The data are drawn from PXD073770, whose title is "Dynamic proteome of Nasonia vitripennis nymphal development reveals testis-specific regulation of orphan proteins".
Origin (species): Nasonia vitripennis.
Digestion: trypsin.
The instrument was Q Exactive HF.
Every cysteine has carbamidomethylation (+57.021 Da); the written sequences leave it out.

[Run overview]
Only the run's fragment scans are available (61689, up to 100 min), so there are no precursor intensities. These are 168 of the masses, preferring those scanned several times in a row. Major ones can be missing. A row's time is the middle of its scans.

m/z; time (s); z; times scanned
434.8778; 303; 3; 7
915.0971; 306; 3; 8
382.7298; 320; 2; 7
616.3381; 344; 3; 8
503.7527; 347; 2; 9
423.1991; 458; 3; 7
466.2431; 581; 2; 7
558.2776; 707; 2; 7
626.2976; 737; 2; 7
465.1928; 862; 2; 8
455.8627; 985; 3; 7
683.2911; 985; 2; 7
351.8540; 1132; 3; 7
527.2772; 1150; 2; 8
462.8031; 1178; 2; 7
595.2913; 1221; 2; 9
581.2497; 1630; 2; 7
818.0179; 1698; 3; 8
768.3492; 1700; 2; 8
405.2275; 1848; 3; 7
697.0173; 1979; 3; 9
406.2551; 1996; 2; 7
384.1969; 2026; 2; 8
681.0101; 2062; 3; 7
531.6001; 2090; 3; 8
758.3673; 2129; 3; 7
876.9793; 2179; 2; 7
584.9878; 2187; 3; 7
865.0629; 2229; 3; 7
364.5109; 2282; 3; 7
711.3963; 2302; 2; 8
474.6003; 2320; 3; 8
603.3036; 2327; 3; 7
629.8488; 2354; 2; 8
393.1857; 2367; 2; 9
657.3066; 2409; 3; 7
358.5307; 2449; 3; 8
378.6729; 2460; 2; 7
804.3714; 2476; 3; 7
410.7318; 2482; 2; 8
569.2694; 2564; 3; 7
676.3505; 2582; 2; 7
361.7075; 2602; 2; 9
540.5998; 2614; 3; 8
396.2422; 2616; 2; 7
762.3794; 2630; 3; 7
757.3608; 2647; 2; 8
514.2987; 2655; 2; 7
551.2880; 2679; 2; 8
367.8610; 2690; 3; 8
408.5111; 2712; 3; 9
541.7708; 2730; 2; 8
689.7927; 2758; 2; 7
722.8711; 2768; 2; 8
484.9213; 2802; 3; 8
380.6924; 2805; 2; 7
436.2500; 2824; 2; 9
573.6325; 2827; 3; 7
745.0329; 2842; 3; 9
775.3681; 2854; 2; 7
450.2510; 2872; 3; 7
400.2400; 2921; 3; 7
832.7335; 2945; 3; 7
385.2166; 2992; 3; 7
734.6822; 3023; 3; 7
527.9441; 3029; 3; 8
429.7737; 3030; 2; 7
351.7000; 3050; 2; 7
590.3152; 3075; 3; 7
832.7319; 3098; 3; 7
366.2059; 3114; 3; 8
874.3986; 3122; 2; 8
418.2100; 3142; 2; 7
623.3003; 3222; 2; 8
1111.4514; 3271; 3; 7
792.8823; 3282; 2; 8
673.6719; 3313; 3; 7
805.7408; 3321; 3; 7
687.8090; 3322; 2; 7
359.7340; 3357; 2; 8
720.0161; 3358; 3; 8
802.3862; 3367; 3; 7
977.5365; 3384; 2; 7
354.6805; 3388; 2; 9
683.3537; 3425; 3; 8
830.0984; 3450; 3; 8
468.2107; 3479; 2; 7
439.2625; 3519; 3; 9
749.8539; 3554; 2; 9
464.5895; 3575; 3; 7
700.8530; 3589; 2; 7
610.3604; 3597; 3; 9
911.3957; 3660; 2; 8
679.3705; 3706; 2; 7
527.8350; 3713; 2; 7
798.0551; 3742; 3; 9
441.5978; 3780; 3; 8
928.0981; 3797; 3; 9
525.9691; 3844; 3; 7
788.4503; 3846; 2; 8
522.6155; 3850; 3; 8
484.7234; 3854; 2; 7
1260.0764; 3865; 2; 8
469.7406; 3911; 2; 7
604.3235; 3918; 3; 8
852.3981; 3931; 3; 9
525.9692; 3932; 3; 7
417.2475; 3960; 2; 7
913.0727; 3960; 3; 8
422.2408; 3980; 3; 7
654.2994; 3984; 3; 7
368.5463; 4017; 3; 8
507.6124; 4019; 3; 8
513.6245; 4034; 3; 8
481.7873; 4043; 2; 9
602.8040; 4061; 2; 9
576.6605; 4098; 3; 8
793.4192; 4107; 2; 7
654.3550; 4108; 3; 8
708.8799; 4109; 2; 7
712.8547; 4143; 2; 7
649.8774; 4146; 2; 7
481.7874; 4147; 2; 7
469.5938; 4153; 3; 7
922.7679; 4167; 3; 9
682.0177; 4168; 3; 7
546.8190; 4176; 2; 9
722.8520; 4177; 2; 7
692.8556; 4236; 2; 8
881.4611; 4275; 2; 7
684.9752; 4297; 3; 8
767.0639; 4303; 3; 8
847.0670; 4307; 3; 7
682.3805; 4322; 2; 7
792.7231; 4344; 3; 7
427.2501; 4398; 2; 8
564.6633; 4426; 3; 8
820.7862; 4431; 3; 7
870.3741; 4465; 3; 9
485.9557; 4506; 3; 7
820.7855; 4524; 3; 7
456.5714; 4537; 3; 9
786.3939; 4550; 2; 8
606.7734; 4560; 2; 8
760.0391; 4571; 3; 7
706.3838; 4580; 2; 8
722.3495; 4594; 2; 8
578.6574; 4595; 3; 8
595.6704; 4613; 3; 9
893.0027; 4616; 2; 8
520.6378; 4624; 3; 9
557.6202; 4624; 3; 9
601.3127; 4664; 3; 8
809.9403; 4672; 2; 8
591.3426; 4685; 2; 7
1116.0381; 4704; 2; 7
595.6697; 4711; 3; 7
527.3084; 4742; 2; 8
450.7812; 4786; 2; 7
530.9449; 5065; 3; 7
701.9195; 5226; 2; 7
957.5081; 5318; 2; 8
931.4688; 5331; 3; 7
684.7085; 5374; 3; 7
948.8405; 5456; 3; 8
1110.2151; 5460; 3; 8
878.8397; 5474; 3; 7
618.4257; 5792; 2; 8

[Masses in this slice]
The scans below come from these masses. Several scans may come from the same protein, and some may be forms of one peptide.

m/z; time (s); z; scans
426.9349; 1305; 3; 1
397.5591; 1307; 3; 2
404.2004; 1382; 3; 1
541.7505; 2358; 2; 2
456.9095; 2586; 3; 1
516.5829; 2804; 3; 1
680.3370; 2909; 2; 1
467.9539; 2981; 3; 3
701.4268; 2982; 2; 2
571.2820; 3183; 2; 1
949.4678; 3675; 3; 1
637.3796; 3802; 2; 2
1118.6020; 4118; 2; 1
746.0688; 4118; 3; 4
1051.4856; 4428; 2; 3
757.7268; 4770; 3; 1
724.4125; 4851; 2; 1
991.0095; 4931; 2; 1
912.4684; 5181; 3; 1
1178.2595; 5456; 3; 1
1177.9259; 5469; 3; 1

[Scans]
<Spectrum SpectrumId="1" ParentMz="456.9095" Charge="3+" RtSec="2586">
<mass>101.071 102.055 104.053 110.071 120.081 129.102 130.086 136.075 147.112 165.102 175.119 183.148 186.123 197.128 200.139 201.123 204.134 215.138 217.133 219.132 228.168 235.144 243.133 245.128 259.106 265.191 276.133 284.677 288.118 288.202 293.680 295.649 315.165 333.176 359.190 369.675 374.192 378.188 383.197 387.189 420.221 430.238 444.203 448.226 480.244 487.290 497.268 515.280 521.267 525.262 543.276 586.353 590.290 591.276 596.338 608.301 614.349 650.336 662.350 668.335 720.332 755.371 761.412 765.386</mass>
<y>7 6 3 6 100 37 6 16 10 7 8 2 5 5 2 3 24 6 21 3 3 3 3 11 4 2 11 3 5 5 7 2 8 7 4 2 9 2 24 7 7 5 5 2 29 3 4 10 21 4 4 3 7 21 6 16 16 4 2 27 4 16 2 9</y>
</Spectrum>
What it could be:
- VKTEGVFQFEGK [confident]
Source protein: Cytoplasmic aconitate hydratase (A0A7M7TAC9)
Fragment matches: 101.07 is Q immonium | 102.06 is E immonium | 120.08 is F immonium | 129.10 is y1-18 | 130.09 is y1-17 | 147.11 is y1 | 186.12 is y2-18 | 204.13 is y2 | 228.17 is b2 | 276.13 is internal FQ | 288.12 is internal TEG | 295.65 is y5-18^2 | 315.17 is y3-18 | 333.18 is y3 | 359.19 is internal KTE | 369.68 is y6-17^2 | 378.19 is y6^2 | 387.19 is internal TEGV | 480.24 is y4 | 497.27 is b5-18 | 515.28 is b5 | 586.35 is a6 | 590.29 is y5-18 | 591.28 is y5-17 | 596.34 is b6-18 | 608.30 is y5 | 614.35 is b6 | 755.37 is y6 | 761.41 is b7
Likely also present: FPFTGSTR [z=2] - 175.12 is y1 | 245.13 is b2 | 420.22 is y4 | 521.27 is y5 | 668.34 is y6 | 765.39 is y7

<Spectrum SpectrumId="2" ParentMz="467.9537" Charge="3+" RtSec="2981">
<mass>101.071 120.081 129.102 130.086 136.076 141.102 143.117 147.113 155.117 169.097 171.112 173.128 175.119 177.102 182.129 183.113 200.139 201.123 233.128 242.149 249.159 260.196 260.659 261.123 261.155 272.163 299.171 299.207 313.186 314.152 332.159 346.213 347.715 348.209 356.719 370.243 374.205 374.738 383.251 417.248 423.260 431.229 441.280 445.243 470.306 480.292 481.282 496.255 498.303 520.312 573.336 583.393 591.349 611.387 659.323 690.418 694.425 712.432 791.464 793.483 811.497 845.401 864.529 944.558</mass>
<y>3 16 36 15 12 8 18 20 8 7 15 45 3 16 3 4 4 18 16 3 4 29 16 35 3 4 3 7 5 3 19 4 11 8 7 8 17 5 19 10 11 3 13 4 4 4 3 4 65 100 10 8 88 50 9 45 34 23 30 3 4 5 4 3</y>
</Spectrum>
What it could be:
- KAVAAGLTVAPYIK [confident]
Source protein: Cytoplasmic aconitate hydratase (A0A7M7TAC9)
Fragment matches: 129.10 is y1-18 | 130.09 is y1-17 | 136.08 is Y immonium | 141.10 is b3-18^2 | 143.12 is internal AV-28 | 147.11 is y1 | 169.10 is internal AP | 171.11 is internal AV | 173.13 is internal TV-28 | 182.13 is b2-18 | 183.11 is b2-17 | 200.14 is b2 | 201.12 is internal TV | 233.13 is internal PY-28 | 242.15 is internal AVA | 260.20 is y2 | 260.66 is y4^2 | 261.12 is internal PY | 299.17 is internal VAAG | 299.21 is b3 | 313.19 is internal AVAA | 332.16 is internal APY | 347.72 is b8-18^2 | 348.21 is b8-17^2 | 356.72 is b8^2 | 370.24 is b4 | 374.21 is internal PYI | 423.26 is y3 | 431.23 is internal VAPY | 441.28 is b5 | 445.24 is internal APYI | 470.31 is a6 | 480.29 is b6-18 | 498.30 is b6 | 520.31 is y4 | 583.39 is a7 | 591.35 is y5 | 611.39 is b7 | 690.42 is y6 | 694.43 is b8-18 | 712.43 is b8 | 791.46 is y7 | 793.48 is b9-18 | 811.50 is b9 | 864.53 is b10-18

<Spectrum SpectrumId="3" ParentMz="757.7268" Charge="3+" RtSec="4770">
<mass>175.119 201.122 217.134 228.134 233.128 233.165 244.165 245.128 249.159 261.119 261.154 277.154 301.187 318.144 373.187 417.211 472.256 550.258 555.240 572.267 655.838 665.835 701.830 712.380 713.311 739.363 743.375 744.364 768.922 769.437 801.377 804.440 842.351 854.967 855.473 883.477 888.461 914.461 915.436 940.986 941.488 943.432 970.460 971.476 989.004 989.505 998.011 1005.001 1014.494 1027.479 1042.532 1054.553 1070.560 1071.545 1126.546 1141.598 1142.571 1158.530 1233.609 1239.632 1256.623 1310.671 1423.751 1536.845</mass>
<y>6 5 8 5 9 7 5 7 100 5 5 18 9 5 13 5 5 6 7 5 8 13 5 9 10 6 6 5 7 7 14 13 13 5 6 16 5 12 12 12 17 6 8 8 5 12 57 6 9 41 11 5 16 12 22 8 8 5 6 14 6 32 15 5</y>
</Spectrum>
What it could be:
- YINDGTALIALVGKEYGSGSSR [confident]
Source protein: Cytoplasmic aconitate hydratase (A0A7M7TAC9)
Fragment matches: 175.12 is y1 | 228.13 is internal IN | 249.16 is a2 | 277.15 is b2 | 373.19 is b3-18 | 550.26 is y6 | 655.84 is y13^2 | 712.38 is y14^2 | 768.92 is y15^2 | 804.44 is y16^2 | 854.97 is y17^2 | 855.47 is y17^2 iso1 | 883.48 is y18^2 | 940.99 is y19^2 | 941.49 is y19^2 iso1 | 970.46 is y9 | 989.00 is y20-18^2 | 989.51 is y20-17^2 | 998.01 is y20^2 | 1027.48 is y10 | 1054.55 is y21^2 | 1126.55 is y11 | 1239.63 is y12 | 1310.67 is y13 | 1423.75 is y14 | 1536.85 is y15

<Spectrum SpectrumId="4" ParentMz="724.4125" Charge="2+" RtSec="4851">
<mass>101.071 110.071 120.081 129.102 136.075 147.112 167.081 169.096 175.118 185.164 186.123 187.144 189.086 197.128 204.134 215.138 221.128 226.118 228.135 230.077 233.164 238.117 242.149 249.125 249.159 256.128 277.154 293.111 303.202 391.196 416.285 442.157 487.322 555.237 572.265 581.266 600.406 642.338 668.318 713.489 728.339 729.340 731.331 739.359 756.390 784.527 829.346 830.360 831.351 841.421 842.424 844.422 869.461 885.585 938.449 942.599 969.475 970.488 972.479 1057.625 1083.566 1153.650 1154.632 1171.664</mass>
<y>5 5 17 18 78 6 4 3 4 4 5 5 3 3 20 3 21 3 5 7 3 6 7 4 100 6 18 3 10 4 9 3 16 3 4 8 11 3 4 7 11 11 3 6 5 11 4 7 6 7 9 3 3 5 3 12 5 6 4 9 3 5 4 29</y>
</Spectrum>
Relative to scan 3, the neutral mass is about 823.35 Da lighter. Shared peaks include scan 3's b2. Moved by the same mass: that scan's y9 to 147.11 (y1 here), y10 to 204.13 (y2 here), y11 to 303.20 (y3 here), y12 to 416.29 (y4 here), y13 to 487.32 (y5 here).
What it could be:
- YINDGTALIALVGK [confident]
Source protein: Cytoplasmic aconitate hydratase (A0A7M7TAC9)
Fragment matches: 129.10 is y1-18 | 136.08 is Y immonium | 147.11 is y1 | 186.12 is y2-18 | 204.13 is y2 | 228.14 is internal IN | 230.08 is internal ND | 249.16 is a2 | 277.15 is b2 | 303.20 is y3 | 391.20 is b3 | 416.29 is y4 | 487.32 is y5 | 600.41 is y6 | 713.49 is y7 | 784.53 is y8 | 942.60 is y10 | 1057.63 is y11 | 1153.65 is y12-18 | 1154.63 is y12-17 | 1171.66 is y12

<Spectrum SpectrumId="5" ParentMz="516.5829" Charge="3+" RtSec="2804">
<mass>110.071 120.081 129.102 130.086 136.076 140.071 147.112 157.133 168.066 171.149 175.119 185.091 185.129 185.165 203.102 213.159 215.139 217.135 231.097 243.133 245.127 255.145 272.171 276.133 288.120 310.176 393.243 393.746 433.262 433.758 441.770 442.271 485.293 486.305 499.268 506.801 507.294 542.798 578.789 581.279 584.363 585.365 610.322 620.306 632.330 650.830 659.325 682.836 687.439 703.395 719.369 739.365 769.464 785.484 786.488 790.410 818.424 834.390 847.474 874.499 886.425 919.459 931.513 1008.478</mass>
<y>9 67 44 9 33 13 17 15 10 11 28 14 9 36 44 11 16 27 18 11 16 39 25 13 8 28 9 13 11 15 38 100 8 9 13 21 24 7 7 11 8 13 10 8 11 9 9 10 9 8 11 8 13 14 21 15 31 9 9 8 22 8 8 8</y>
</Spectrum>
What it could be:
- TEGVFQFEGKDYK [confident]
Source protein: Cytoplasmic aconitate hydratase (A0A7M7TAC9)
Fragment matches: 120.08 is F immonium | 129.10 is y1-18 | 130.09 is y1-17 | 136.08 is Y immonium | 147.11 is y1 | 203.10 is a2 | 231.10 is b2 | 288.12 is b3 | 310.18 is y2 | 581.28 is y9^2 | 610.32 is y5 | 659.33 is y11^2 | 739.37 is y6 | 886.43 is y7

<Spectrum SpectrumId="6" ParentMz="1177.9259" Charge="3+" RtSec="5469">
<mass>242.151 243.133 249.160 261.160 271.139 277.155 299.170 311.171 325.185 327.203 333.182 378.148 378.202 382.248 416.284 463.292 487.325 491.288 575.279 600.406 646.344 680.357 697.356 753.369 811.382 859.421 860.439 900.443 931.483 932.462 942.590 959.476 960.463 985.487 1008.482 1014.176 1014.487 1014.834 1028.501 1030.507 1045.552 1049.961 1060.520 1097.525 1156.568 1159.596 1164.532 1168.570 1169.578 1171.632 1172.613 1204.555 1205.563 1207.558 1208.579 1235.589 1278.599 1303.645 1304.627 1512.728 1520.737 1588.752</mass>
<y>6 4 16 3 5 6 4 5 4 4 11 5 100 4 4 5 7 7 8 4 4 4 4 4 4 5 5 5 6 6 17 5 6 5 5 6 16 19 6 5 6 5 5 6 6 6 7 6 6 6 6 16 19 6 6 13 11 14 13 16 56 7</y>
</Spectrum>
What it could be:
- TIYIPTNEEMDVYDAAEKYINDGTALIALVGK as its M+1 isotope [tentative]
Source protein: Cytoplasmic aconitate hydratase (A0A7M7TAC9), if the peptide is right
Fragment matches: 378.20 is b3 | 416.28 is y4 | 463.29 is y10-17^2 | 487.33 is y5 | 491.29 is b4 | 600.41 is y6 | 932.46 is b8 | 942.59 is y10 | 1520.74 is y28^2

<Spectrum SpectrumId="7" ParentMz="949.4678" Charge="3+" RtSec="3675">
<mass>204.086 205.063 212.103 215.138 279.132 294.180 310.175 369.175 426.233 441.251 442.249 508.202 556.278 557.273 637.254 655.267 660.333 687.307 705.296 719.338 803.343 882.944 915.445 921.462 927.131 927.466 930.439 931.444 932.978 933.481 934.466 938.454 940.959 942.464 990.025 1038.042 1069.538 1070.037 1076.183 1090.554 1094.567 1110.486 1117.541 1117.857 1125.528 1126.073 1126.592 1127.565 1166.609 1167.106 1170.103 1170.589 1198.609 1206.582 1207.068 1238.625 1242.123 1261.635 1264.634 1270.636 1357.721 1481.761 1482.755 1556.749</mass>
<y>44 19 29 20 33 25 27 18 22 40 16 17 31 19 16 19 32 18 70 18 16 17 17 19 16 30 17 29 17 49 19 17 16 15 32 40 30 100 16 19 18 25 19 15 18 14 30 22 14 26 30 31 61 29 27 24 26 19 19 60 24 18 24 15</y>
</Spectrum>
What it could be: no confident match

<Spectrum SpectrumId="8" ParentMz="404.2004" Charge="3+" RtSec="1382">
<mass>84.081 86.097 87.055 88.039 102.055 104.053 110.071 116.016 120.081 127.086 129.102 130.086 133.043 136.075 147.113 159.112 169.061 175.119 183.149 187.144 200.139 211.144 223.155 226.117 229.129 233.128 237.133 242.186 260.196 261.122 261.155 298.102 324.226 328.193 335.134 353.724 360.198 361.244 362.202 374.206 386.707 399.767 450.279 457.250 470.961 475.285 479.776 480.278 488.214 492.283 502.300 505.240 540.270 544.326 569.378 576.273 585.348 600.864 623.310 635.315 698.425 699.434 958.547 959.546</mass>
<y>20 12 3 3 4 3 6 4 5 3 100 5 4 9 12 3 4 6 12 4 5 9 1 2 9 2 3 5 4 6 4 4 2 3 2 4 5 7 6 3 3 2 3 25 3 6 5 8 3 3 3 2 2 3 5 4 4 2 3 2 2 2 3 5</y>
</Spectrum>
What it could be:
- KDFNACLTNK [confident]
Source protein: Cytoplasmic aconitate hydratase (A0A7M7TAC9)
Fragment matches: 84.08 is K-17 immonium | 86.10 is L/I immonium | 87.06 is N immonium | 88.04 is D immonium | 120.08 is F immonium | 129.10 is y1-18 | 130.09 is y1-17 | 133.04 is C(cam) immonium | 147.11 is y1 | 226.12 is b2-18 | 261.16 is y2 | 362.20 is y3 | 475.29 is y4 | 488.21 is b4-17 | 505.24 is b4 | 576.27 is b5 | 635.32 is y5

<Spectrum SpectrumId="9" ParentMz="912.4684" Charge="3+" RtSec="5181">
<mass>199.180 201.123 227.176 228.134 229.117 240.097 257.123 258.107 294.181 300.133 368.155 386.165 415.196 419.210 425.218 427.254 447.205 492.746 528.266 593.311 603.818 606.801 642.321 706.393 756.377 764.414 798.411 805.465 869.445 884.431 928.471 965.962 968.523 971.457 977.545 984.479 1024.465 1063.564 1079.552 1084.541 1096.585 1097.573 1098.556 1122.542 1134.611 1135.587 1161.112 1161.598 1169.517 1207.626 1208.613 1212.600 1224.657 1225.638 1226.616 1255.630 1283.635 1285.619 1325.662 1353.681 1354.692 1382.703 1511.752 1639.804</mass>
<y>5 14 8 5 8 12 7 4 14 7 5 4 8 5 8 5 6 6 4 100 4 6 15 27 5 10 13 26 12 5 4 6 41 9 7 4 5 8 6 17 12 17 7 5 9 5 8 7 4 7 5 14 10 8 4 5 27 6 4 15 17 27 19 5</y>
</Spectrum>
What it could be:
- DIWPSRSEIQAVEQQYVIPAMFK [confident]
Source protein: Cytoplasmic aconitate hydratase (A0A7M7TAC9)
Fragment matches: 201.12 is a2 | 229.12 is b2 | 240.10 is internal EQ-18 | 257.12 is internal QQ | 258.11 is internal EQ | 294.18 is y2 | 368.16 is internal EQQ-18 | 386.17 is internal EQQ | 415.20 is b3 | 425.22 is y3 | 447.21 is internal PAMF | 593.31 is y5 | 606.80 is b10^2 | 642.32 is b11^2 | 706.39 is y6 | 756.38 is b13^2 | 805.47 is y7 | 884.43 is b15^2 | 965.96 is b16^2 | 968.52 is y8 | 971.46 is b8 | 1079.55 is y9-17 | 1084.54 is b9 | 1096.59 is y9 | 1207.63 is y10-17 | 1212.60 is b10 | 1283.64 is b11 | 1353.68 is y11 | 1354.69 is y11 iso1 | 1382.70 is b12 | 1511.75 is b13 | 1639.80 is b14

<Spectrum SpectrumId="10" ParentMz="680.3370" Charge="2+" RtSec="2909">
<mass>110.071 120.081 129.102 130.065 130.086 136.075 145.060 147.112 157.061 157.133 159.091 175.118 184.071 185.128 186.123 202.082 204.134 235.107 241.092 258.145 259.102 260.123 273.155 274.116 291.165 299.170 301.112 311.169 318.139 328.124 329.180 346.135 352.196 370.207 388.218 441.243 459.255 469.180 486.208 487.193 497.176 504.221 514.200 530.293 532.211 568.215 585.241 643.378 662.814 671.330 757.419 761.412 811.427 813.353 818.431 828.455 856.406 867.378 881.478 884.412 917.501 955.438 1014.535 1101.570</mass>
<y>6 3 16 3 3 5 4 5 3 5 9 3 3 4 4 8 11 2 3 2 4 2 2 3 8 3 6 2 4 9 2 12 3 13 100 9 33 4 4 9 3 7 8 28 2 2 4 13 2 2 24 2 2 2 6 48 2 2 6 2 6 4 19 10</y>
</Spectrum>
What it could be:
- GSNSWANLAAPSGK [confident]
Source protein: Cytoplasmic aconitate hydratase (A0A7M7TAC9)
Fragment matches: 129.10 is y1-18 | 130.09 is y1-17 | 145.06 is b2 | 147.11 is y1 | 157.13 is internal LA-28 | 159.09 is W immonium | 184.07 is internal SN-18 | 185.13 is internal LA | 186.12 is y2-18 | 202.08 is internal SN | 204.13 is y2 | 241.09 is b3-18 | 259.10 is b3 | 273.16 is y3-18 | 274.12 is internal SW | 291.17 is y3 | 299.17 is internal ANL | 318.14 is a4 | 328.12 is b4-18 | 346.14 is b4 | 370.21 is y4-18 | 388.22 is y4 | 441.24 is y5-18 | 459.26 is y5 | 504.22 is a5 | 514.20 is b5-18 | 530.29 is y6 | 532.21 is b5 | 585.24 is b6-18 | 643.38 is y7 | 671.33 is prec-18^2 | 757.42 is y8 | 811.43 is y9-17 | 813.35 is b8-17 | 828.46 is y9 | 1014.54 is y10 | 1101.57 is y11

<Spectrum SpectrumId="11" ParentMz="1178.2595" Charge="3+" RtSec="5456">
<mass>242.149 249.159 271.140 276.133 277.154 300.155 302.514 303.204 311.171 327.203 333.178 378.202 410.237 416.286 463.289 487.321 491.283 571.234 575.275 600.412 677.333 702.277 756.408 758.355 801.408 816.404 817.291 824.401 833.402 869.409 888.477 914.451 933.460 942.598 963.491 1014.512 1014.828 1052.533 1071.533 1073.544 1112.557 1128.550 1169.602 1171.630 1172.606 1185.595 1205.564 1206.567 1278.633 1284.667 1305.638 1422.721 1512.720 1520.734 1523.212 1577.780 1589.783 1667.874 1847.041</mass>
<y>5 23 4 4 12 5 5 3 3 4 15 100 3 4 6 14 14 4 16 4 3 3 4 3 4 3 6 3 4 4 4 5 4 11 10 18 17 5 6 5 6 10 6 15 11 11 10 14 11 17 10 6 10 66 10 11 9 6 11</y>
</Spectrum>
What it could be:
- TIYIPTNEEMDVYDAAEKYINDGTALIALVGK as its M+2 isotope [leaning]
- TIYIPTN[Deamidated]EEMDVYDAAEKYINDGTALIALVGK as its M+1 isotope [doubtful]
Either deamidation, or the instrument picked a heavier isotope.
Source protein: Cytoplasmic aconitate hydratase (A0A7M7TAC9)
Fragment matches for the leading candidate: 303.20 is y3 | 378.20 is b3 | 416.29 is y4 | 463.29 is y10-17^2 | 487.32 is y5 | 491.28 is b4 | 571.23 is internal PTNEE | 600.41 is y6 | 702.28 is internal PTNEEM | 914.45 is b8-18 | 942.60 is y10 | 1520.73 is y28^2 | 1847.04 is y18

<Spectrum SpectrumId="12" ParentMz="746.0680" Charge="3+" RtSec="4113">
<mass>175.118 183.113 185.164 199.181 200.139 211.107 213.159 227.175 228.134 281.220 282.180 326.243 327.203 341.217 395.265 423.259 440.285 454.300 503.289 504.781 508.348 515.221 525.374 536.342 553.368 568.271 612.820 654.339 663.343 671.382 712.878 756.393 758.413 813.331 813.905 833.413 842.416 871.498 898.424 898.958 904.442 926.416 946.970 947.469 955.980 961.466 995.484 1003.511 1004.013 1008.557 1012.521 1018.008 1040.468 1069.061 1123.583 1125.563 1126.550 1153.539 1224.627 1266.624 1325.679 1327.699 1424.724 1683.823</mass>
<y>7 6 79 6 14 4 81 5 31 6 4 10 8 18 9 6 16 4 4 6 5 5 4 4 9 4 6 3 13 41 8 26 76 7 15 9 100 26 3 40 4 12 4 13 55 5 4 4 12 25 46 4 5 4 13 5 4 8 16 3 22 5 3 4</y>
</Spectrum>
What it could be:
- VLLNLGDSVTTDHISPAGSIAR [confident]
Source protein: Cytoplasmic aconitate hydratase (A0A7M7TAC9)
Fragment matches: 175.12 is y1 | 185.16 is a2 | 199.18 is internal LL-28 | 200.14 is internal LN-28 | 213.16 is b2 | 227.18 is internal LL | 228.13 is internal LN | 326.24 is b3 | 341.22 is internal LLN | 423.26 is b4-17 | 440.29 is b4 | 454.30 is internal LLNL | 503.29 is y5 | 504.78 is y10^2 | 525.37 is a5 | 536.34 is b5-17 | 553.37 is b5 | 612.82 is y12^2 | 654.34 is y13-18^2 | 663.34 is y13^2 | 671.38 is y7 | 712.88 is y14^2 | 756.39 is y15^2 | 758.41 is y8 | 813.91 is y16^2 | 833.41 is y17-18^2 | 842.42 is y17^2 | 871.50 is y9 | 898.96 is y18^2 | 946.97 is y19-18^2 | 947.47 is y19-17^2 | 955.98 is y19^2 | 1003.51 is y20-18^2 | 1004.01 is y20-17^2 | 1008.56 is y10 | 1012.52 is y20^2 | 1069.06 is y21^2 | 1123.58 is y11 | 1224.63 is y12 | 1325.68 is y13 | 1683.82 is y17

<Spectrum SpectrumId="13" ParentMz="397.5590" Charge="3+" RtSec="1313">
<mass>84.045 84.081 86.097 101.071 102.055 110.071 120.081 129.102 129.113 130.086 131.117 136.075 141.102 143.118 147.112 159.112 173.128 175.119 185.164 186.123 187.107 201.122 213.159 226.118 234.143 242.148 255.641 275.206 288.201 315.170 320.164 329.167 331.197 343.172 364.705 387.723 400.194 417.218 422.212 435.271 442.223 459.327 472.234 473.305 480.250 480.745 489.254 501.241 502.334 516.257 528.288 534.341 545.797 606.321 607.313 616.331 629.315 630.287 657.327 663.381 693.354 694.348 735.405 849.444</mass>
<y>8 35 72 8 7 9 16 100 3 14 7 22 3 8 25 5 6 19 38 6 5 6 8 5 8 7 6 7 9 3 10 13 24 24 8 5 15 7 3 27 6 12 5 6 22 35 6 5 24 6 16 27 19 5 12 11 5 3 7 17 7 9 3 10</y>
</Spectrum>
What it could be:
- RADGKEVFLR [confident]
Source protein: Cytoplasmic aconitate hydratase (A0A7M7TAC9)
Fragment matches: 84.05 is E-18 immonium | 84.08 is K-17 immonium | 86.10 is L/I immonium | 102.06 is E immonium | 120.08 is F immonium | 129.11 is a1 | 175.12 is y1 | 255.64 is b5-18^2 | 288.20 is y2 | 320.16 is b6-18^2 | 329.17 is b6^2 | 343.17 is b3 | 387.72 is y6-17^2 | 400.19 is b4 | 435.27 is y3 | 528.29 is b5 | 534.34 is y4 | 657.33 is b6 | 663.38 is y5

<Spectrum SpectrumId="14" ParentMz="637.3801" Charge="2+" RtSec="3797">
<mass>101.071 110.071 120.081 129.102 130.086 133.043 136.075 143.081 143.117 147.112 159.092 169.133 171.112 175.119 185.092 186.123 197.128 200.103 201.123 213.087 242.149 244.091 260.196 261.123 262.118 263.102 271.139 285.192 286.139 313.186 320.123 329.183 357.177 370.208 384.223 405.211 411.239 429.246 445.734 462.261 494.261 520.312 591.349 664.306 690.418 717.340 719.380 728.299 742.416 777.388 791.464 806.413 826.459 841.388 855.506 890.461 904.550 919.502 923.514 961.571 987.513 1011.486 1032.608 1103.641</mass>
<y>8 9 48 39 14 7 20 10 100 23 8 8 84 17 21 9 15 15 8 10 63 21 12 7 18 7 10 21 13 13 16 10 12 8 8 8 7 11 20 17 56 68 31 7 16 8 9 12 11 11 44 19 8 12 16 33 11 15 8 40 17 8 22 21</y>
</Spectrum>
Compared with scan 2, this peptide measures about 128.09 Da lighter. Recurring here: scan 2's y1, y2, y4, y5, y6 and y7. Moved by the same mass: that scan's b3 to 171.11 (b2 here), b4 to 242.15 (b3 here), b5 to 313.19 (b4 here), b6 to 370.21 (b5 here).
What it could be:
- AVAAGLTVAPYIK [confident]
Source protein: Cytoplasmic aconitate hydratase (A0A7M7TAC9)
Fragment matches: 129.10 is y1-18 | 130.09 is y1-17 | 136.08 is Y immonium | 143.08 is internal AA | 143.12 is a2 | 147.11 is y1 | 171.11 is b2 | 200.10 is internal AAG | 201.12 is internal TV | 242.15 is b3 | 260.20 is y2 | 261.12 is internal PY | 285.19 is a4 | 313.19 is b4 | 370.21 is b5 | 520.31 is y4 | 591.35 is y5 | 690.42 is y6 | 791.46 is y7 | 904.55 is y8 | 961.57 is y9 | 1032.61 is y10 | 1103.64 is y11

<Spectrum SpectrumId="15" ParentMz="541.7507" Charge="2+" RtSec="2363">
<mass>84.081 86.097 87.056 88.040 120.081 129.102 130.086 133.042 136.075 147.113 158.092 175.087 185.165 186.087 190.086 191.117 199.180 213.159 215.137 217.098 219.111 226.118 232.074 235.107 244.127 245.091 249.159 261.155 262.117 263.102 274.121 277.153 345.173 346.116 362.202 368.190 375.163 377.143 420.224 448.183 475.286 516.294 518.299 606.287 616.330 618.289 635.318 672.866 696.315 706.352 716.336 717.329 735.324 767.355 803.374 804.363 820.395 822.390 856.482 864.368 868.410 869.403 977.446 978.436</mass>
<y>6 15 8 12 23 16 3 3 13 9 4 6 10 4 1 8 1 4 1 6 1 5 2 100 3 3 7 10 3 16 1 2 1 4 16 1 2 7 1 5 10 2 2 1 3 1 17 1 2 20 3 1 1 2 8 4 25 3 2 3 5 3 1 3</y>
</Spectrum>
Relative to scan 8, this peptide measures about 128.09 Da lighter. Shared peaks include that scan's y1, y2, y3, y4 and y5. Moved by the same mass: that scan's b4 to 377.14 (b3 here), b5 to 448.18 (b4 here).
What it could be:
- DFNACLTNK [confident]
Source protein: Cytoplasmic aconitate hydratase (A0A7M7TAC9)
Fragment matches: 84.08 is K-17 immonium | 86.10 is L/I immonium | 87.06 is N immonium | 88.04 is a1 | 120.08 is F immonium | 129.10 is y1-18 | 130.09 is y1-17 | 133.04 is C(cam) immonium | 147.11 is y1 | 158.09 is internal NA-28 | 186.09 is internal NA | 215.14 is internal LT | 232.07 is internal AC | 235.11 is a2 | 244.13 is y2-17 | 245.09 is b2-18 | 261.16 is y2 | 262.12 is internal FN | 263.10 is b2 | 274.12 is internal CL | 345.17 is y3-17 | 346.12 is internal NAC | 362.20 is y3 | 377.14 is b3 | 448.18 is b4 | 475.29 is y4 | 618.29 is y5-17 | 635.32 is y5 | 706.35 is y6 | 803.37 is y7-17 | 820.40 is y7

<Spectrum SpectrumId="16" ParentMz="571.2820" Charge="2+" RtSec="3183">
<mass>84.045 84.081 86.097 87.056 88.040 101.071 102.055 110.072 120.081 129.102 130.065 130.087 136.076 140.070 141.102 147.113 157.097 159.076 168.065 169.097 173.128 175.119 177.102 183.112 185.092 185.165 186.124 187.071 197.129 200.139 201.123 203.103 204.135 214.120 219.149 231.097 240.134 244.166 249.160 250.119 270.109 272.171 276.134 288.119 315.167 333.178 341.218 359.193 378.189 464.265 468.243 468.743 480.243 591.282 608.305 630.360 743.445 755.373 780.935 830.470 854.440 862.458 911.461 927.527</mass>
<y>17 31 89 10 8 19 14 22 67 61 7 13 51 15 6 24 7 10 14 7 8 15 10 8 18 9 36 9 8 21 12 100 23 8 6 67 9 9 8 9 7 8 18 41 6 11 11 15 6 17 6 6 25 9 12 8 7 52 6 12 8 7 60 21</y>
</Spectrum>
Relative to scan 1, this peptide measures about 227.16 Da lighter. The peaks in common include that scan's y1, y2, y3, y4, y5, y6 and y6^2. Moved by the same mass: that scan's b5 to 288.12 (b3 here).
What it could be:
- TEGVFQFEGK [confident]
Source protein: Cytoplasmic aconitate hydratase (A0A7M7TAC9)
Fragment matches: 84.05 is E-18 immonium | 84.08 is K-17 immonium | 101.07 is Q immonium | 102.06 is E immonium | 120.08 is F immonium | 129.10 is y1-18 | 130.09 is y1-17 | 147.11 is y1 | 157.10 is internal GV | 159.08 is internal EG-28 | 186.12 is y2-18 | 187.07 is internal EG | 203.10 is a2 | 204.14 is y2 | 231.10 is b2 | 270.11 is b3-18 | 276.13 is internal FQ | 288.12 is b3 | 315.17 is y3-18 | 333.18 is y3 | 378.19 is y6^2 | 480.24 is y4 | 591.28 is y5-17 | 608.31 is y5 | 755.37 is y6 | 854.44 is y7 | 911.46 is y8

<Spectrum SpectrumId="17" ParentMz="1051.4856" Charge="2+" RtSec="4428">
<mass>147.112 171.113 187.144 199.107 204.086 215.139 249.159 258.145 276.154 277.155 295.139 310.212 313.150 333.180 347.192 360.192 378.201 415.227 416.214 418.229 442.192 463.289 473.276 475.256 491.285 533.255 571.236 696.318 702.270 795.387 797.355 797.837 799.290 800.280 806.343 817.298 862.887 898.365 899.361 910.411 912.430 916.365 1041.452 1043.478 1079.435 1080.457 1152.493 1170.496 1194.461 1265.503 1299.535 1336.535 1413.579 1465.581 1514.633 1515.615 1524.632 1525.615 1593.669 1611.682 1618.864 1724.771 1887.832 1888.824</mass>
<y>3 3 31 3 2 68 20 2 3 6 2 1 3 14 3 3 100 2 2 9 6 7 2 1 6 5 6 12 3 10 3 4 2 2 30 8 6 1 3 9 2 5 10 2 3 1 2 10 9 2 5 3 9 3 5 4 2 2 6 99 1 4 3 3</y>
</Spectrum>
What it could be:
- TIYIPTNEEMDVYDAAEK [confident]
Source protein: Cytoplasmic aconitate hydratase (A0A7M7TAC9)
Fragment matches: 147.11 is y1 | 171.11 is internal PT-28 | 187.14 is a2 | 199.11 is internal PT | 215.14 is b2 | 249.16 is internal IY-28 | 258.15 is y2-18 | 276.15 is y2 | 277.16 is internal IY | 295.14 is internal PTN-18 | 313.15 is internal PTN | 347.19 is y3 | 360.19 is b3-18 | 378.20 is b3 | 418.23 is y4 | 442.19 is internal PTNE | 463.29 is a4 | 473.28 is b4-18 | 475.26 is internal YIPT | 491.29 is b4 | 533.26 is y5 | 571.24 is internal PTNEE | 696.32 is y6 | 702.27 is internal PTNEEM | 795.39 is y7 | 797.84 is y14-17^2 | 806.34 is y14^2 | 862.89 is y15^2 | 910.41 is y8 | 1041.45 is y9 | 1152.49 is y10-18 | 1170.50 is y10 | 1299.54 is y11 | 1413.58 is y12 | 1514.63 is y13 | 1593.67 is y14-18 | 1611.68 is y14 | 1724.77 is y15 | 1887.83 is y16 | 1888.82 is y16 iso1

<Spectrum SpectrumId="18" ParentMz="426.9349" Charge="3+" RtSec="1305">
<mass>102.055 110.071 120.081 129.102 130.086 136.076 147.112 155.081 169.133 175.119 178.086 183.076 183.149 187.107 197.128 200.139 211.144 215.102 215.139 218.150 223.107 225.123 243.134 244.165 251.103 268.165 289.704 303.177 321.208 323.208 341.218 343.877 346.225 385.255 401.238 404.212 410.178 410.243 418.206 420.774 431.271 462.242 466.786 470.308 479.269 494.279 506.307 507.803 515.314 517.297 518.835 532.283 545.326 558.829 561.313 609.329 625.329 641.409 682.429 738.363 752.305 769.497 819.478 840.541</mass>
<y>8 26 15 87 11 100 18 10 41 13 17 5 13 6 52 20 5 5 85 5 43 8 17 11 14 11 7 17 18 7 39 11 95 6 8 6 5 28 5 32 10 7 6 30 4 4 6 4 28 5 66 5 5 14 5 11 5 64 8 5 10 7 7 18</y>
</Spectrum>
What it could be:
- ELPVAKPIKGAR [confident]
Source protein: Cytoplasmic aconitate hydratase (A0A7M7TAC9)
Fragment matches: 102.06 is a1 | 175.12 is y1 | 215.14 is a2 | 225.12 is b2-18 | 243.13 is b2 | 268.17 is internal PVA | 303.18 is y3 | 321.21 is y6^2 | 346.23 is y10^3 | 385.26 is y7^2 | 420.77 is y8^2 | 431.27 is y4 | 470.31 is y9^2 | 518.84 is y10^2 | 641.41 is y6 | 769.50 is y7 | 840.54 is y8

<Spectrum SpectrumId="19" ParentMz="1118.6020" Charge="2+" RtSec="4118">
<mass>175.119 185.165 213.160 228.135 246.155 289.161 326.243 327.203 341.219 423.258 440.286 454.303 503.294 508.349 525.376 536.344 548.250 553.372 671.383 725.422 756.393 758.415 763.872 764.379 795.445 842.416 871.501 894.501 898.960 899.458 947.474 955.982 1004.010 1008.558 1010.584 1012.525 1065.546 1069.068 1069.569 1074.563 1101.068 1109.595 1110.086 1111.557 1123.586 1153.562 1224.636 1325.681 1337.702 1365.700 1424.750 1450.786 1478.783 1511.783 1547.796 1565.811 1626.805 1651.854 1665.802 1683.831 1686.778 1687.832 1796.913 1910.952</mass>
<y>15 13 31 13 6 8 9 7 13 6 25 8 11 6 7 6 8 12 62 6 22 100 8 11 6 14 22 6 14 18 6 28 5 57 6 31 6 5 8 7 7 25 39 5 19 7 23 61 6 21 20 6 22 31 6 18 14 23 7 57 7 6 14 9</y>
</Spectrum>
Same neutral mass as scan 12, at another charge and at about the same time. The peaks in common include scan 12's y13, y15^2, y17, y17^2, y18^2, y19^2, y20^2 and y21^2.
What it could be:
- VLLNLGDSVTTDHISPAGSIAR [confident]
Source protein: Cytoplasmic aconitate hydratase (A0A7M7TAC9)
Fragment matches: 175.12 is y1 | 185.17 is a2 | 213.16 is b2 | 228.14 is internal LN | 246.16 is y2 | 326.24 is b3 | 341.22 is internal LLN | 423.26 is b4-17 | 440.29 is b4 | 454.30 is internal LLNL | 503.29 is y5 | 525.38 is a5 | 536.34 is b5-17 | 553.37 is b5 | 671.38 is y7 | 725.42 is b7 | 756.39 is y15^2 | 758.42 is y8 | 842.42 is y17^2 | 871.50 is y9 | 894.50 is b9-17 | 898.96 is y18^2 | 899.46 is y18^2 iso1 | 947.47 is y19-17^2 | 955.98 is y19^2 | 1004.01 is y20-17^2 | 1008.56 is y10 | 1012.53 is y20^2 | 1069.07 is y21^2 | 1069.57 is y21^2 iso1 | 1109.60 is prec-18^2 | 1110.09 is prec-17^2 | 1123.59 is y11 | 1224.64 is y12 | 1325.68 is y13 | 1337.70 is a13 | 1365.70 is b13 | 1424.75 is y14 | 1450.79 is a14 | 1478.78 is b14 | 1511.78 is y15 | 1547.80 is b15-18 | 1565.81 is b15 | 1626.81 is y16 | 1683.83 is y17 | 1796.91 is y18 | 1910.95 is y19

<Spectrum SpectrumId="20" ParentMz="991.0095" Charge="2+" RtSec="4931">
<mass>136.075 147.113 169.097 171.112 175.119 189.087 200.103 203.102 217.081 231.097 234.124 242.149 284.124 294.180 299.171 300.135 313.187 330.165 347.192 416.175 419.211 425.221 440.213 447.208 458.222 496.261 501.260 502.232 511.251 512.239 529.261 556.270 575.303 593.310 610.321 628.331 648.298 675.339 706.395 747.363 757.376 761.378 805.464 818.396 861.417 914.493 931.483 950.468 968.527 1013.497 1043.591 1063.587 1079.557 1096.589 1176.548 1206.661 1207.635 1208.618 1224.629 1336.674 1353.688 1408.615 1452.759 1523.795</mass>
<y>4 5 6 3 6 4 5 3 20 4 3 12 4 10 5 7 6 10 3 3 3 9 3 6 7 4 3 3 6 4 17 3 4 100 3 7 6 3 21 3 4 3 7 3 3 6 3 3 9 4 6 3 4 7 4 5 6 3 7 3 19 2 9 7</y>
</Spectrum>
Against scan 9, the neutral mass is about 754.38 Da lighter. Recurring here: scan 9's y2, y3, y5, y6, y7, y8, y9 and y11. Moved by the same mass: that scan's b8 to 217.08 (b2 here), b9 to 330.17 (b3 here), b10 to 458.22 (b4 here), b11 to 529.26 (b5 here), b12 to 628.33 (b6 here).
What it could be:
- SEIQAVEQQYVIPAMFK [confident]
Source protein: Cytoplasmic aconitate hydratase (A0A7M7TAC9)
Fragment matches: 136.08 is Y immonium | 147.11 is y1 | 169.10 is internal PA | 171.11 is internal AV | 189.09 is a2 | 200.10 is internal QA | 217.08 is b2 | 242.15 is internal IQ | 294.18 is y2 | 299.17 is internal QAV | 300.14 is internal PAM | 313.19 is internal IQA | 330.17 is b3 | 425.22 is y3 | 440.21 is b4-18 | 447.21 is internal PAMF | 458.22 is b4 | 496.26 is y4 | 511.25 is b5-18 | 512.24 is b5-17 | 529.26 is b5 | 593.31 is y5 | 610.32 is b6-18 | 628.33 is b6 | 706.40 is y6 | 757.38 is b7 | 805.46 is y7 | 968.53 is y8 | 1013.50 is b9 | 1079.56 is y9-17 | 1096.59 is y9 | 1176.55 is b10 | 1207.64 is y10-17 | 1224.63 is y10 | 1336.67 is y11-17 | 1353.69 is y11 | 1452.76 is y12 | 1523.80 is y13

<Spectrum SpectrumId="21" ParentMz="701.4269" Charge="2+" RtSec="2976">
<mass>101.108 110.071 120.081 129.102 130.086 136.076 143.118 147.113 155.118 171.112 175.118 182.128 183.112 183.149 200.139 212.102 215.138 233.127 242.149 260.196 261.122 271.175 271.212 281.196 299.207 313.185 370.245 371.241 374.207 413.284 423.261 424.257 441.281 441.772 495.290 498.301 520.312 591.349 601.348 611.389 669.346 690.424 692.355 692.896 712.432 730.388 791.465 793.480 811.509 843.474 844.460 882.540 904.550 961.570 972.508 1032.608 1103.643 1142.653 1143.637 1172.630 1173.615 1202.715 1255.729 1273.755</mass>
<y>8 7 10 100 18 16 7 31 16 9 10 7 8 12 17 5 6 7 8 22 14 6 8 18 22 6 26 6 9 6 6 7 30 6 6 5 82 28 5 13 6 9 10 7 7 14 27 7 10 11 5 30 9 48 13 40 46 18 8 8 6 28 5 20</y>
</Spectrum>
Same neutral mass as scan 2, in a different charge state and at about the same time. The peaks in common include scan 2's b9, y1, y2, y3, y4, y5, y6 and y7.
What it could be:
- KAVAAGLTVAPYIK [confident]
Source protein: Cytoplasmic aconitate hydratase (A0A7M7TAC9)
Fragment matches: 101.11 is a1 | 129.10 is y1-18 | 130.09 is y1-17 | 136.08 is Y immonium | 143.12 is internal AV-28 | 147.11 is y1 | 171.11 is internal AV | 182.13 is b2-18 | 183.11 is b2-17 | 200.14 is b2 | 215.14 is internal LT | 233.13 is internal PY-28 | 242.15 is internal AVA | 260.20 is y2 | 261.12 is internal PY | 271.21 is a3 | 281.20 is b3-18 | 299.21 is b3 | 313.19 is internal AVAA | 370.25 is b4 | 374.21 is internal PYI | 413.28 is a5 | 423.26 is y3 | 424.26 is b5-17 | 441.28 is b5 | 441.77 is b10^2 | 498.30 is b6 | 520.31 is y4 | 591.35 is y5 | 611.39 is b7 | 690.42 is y6 | 712.43 is b8 | 791.47 is y7 | 811.51 is b9 | 882.54 is b10 | 904.55 is y8 | 961.57 is y9 | 1032.61 is y10 | 1103.64 is y11 | 1142.65 is b12 | 1202.72 is y12 | 1255.73 is b13 | 1273.76 is y13

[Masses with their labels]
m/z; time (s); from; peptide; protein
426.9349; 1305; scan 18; ELPVAKPIKGAR; Cytoplasmic aconitate hydratase (A0A7M7TAC9)
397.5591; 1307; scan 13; RADGKEVFLR; Cytoplasmic aconitate hydratase (A0A7M7TAC9)
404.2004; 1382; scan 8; KDFNACLTNK; Cytoplasmic aconitate hydratase (A0A7M7TAC9)
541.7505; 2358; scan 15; DFNACLTNK; Cytoplasmic aconitate hydratase (A0A7M7TAC9)
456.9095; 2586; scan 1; VKTEGVFQFEGK; Cytoplasmic aconitate hydratase (A0A7M7TAC9)
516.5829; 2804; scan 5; TEGVFQFEGKDYK; Cytoplasmic aconitate hydratase (A0A7M7TAC9)
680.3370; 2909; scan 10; GSNSWANLAAPSGK; Cytoplasmic aconitate hydratase (A0A7M7TAC9)
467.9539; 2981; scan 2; KAVAAGLTVAPYIK; Cytoplasmic aconitate hydratase (A0A7M7TAC9)
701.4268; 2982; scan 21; KAVAAGLTVAPYIK; Cytoplasmic aconitate hydratase (A0A7M7TAC9)
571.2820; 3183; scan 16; TEGVFQFEGK; Cytoplasmic aconitate hydratase (A0A7M7TAC9)
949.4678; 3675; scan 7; no label; -
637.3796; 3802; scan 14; AVAAGLTVAPYIK; Cytoplasmic aconitate hydratase (A0A7M7TAC9)
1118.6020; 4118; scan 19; VLLNLGDSVTTDHISPAGSIAR; Cytoplasmic aconitate hydratase (A0A7M7TAC9)
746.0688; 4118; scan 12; VLLNLGDSVTTDHISPAGSIAR; Cytoplasmic aconitate hydratase (A0A7M7TAC9)
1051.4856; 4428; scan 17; TIYIPTNEEMDVYDAAEK; Cytoplasmic aconitate hydratase (A0A7M7TAC9)
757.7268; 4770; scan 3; YINDGTALIALVGKEYGSGSSR; Cytoplasmic aconitate hydratase (A0A7M7TAC9)
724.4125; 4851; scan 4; YINDGTALIALVGK; Cytoplasmic aconitate hydratase (A0A7M7TAC9)
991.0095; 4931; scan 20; SEIQAVEQQYVIPAMFK; Cytoplasmic aconitate hydratase (A0A7M7TAC9)
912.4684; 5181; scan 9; DIWPSRSEIQAVEQQYVIPAMFK; Cytoplasmic aconitate hydratase (A0A7M7TAC9)
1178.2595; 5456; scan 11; TIYIPTNEEMDVYDAAEKYINDGTALIALVGK as its M+2 isotope (uncertain); Cytoplasmic aconitate hydratase (A0A7M7TAC9)
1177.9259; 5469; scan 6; TIYIPTNEEMDVYDAAEKYINDGTALIALVGK as its M+1 isotope (uncertain); Cytoplasmic aconitate hydratase (A0A7M7TAC9), if the peptide is right

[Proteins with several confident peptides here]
- Scans 1, 2, 3, 4, 5, 8, 9, 10, 11, 12, 13, 14, 15, 16, 17, 18, 19, 20 and 21: 17 peptides of Cytoplasmic aconitate hydratase (A0A7M7TAC9). These scans cover residues 390-399, 412-426, 458-471, 581-613, 622-635, 658-691 and 744-783 of its 891 residues. Scan 6 may belong here too.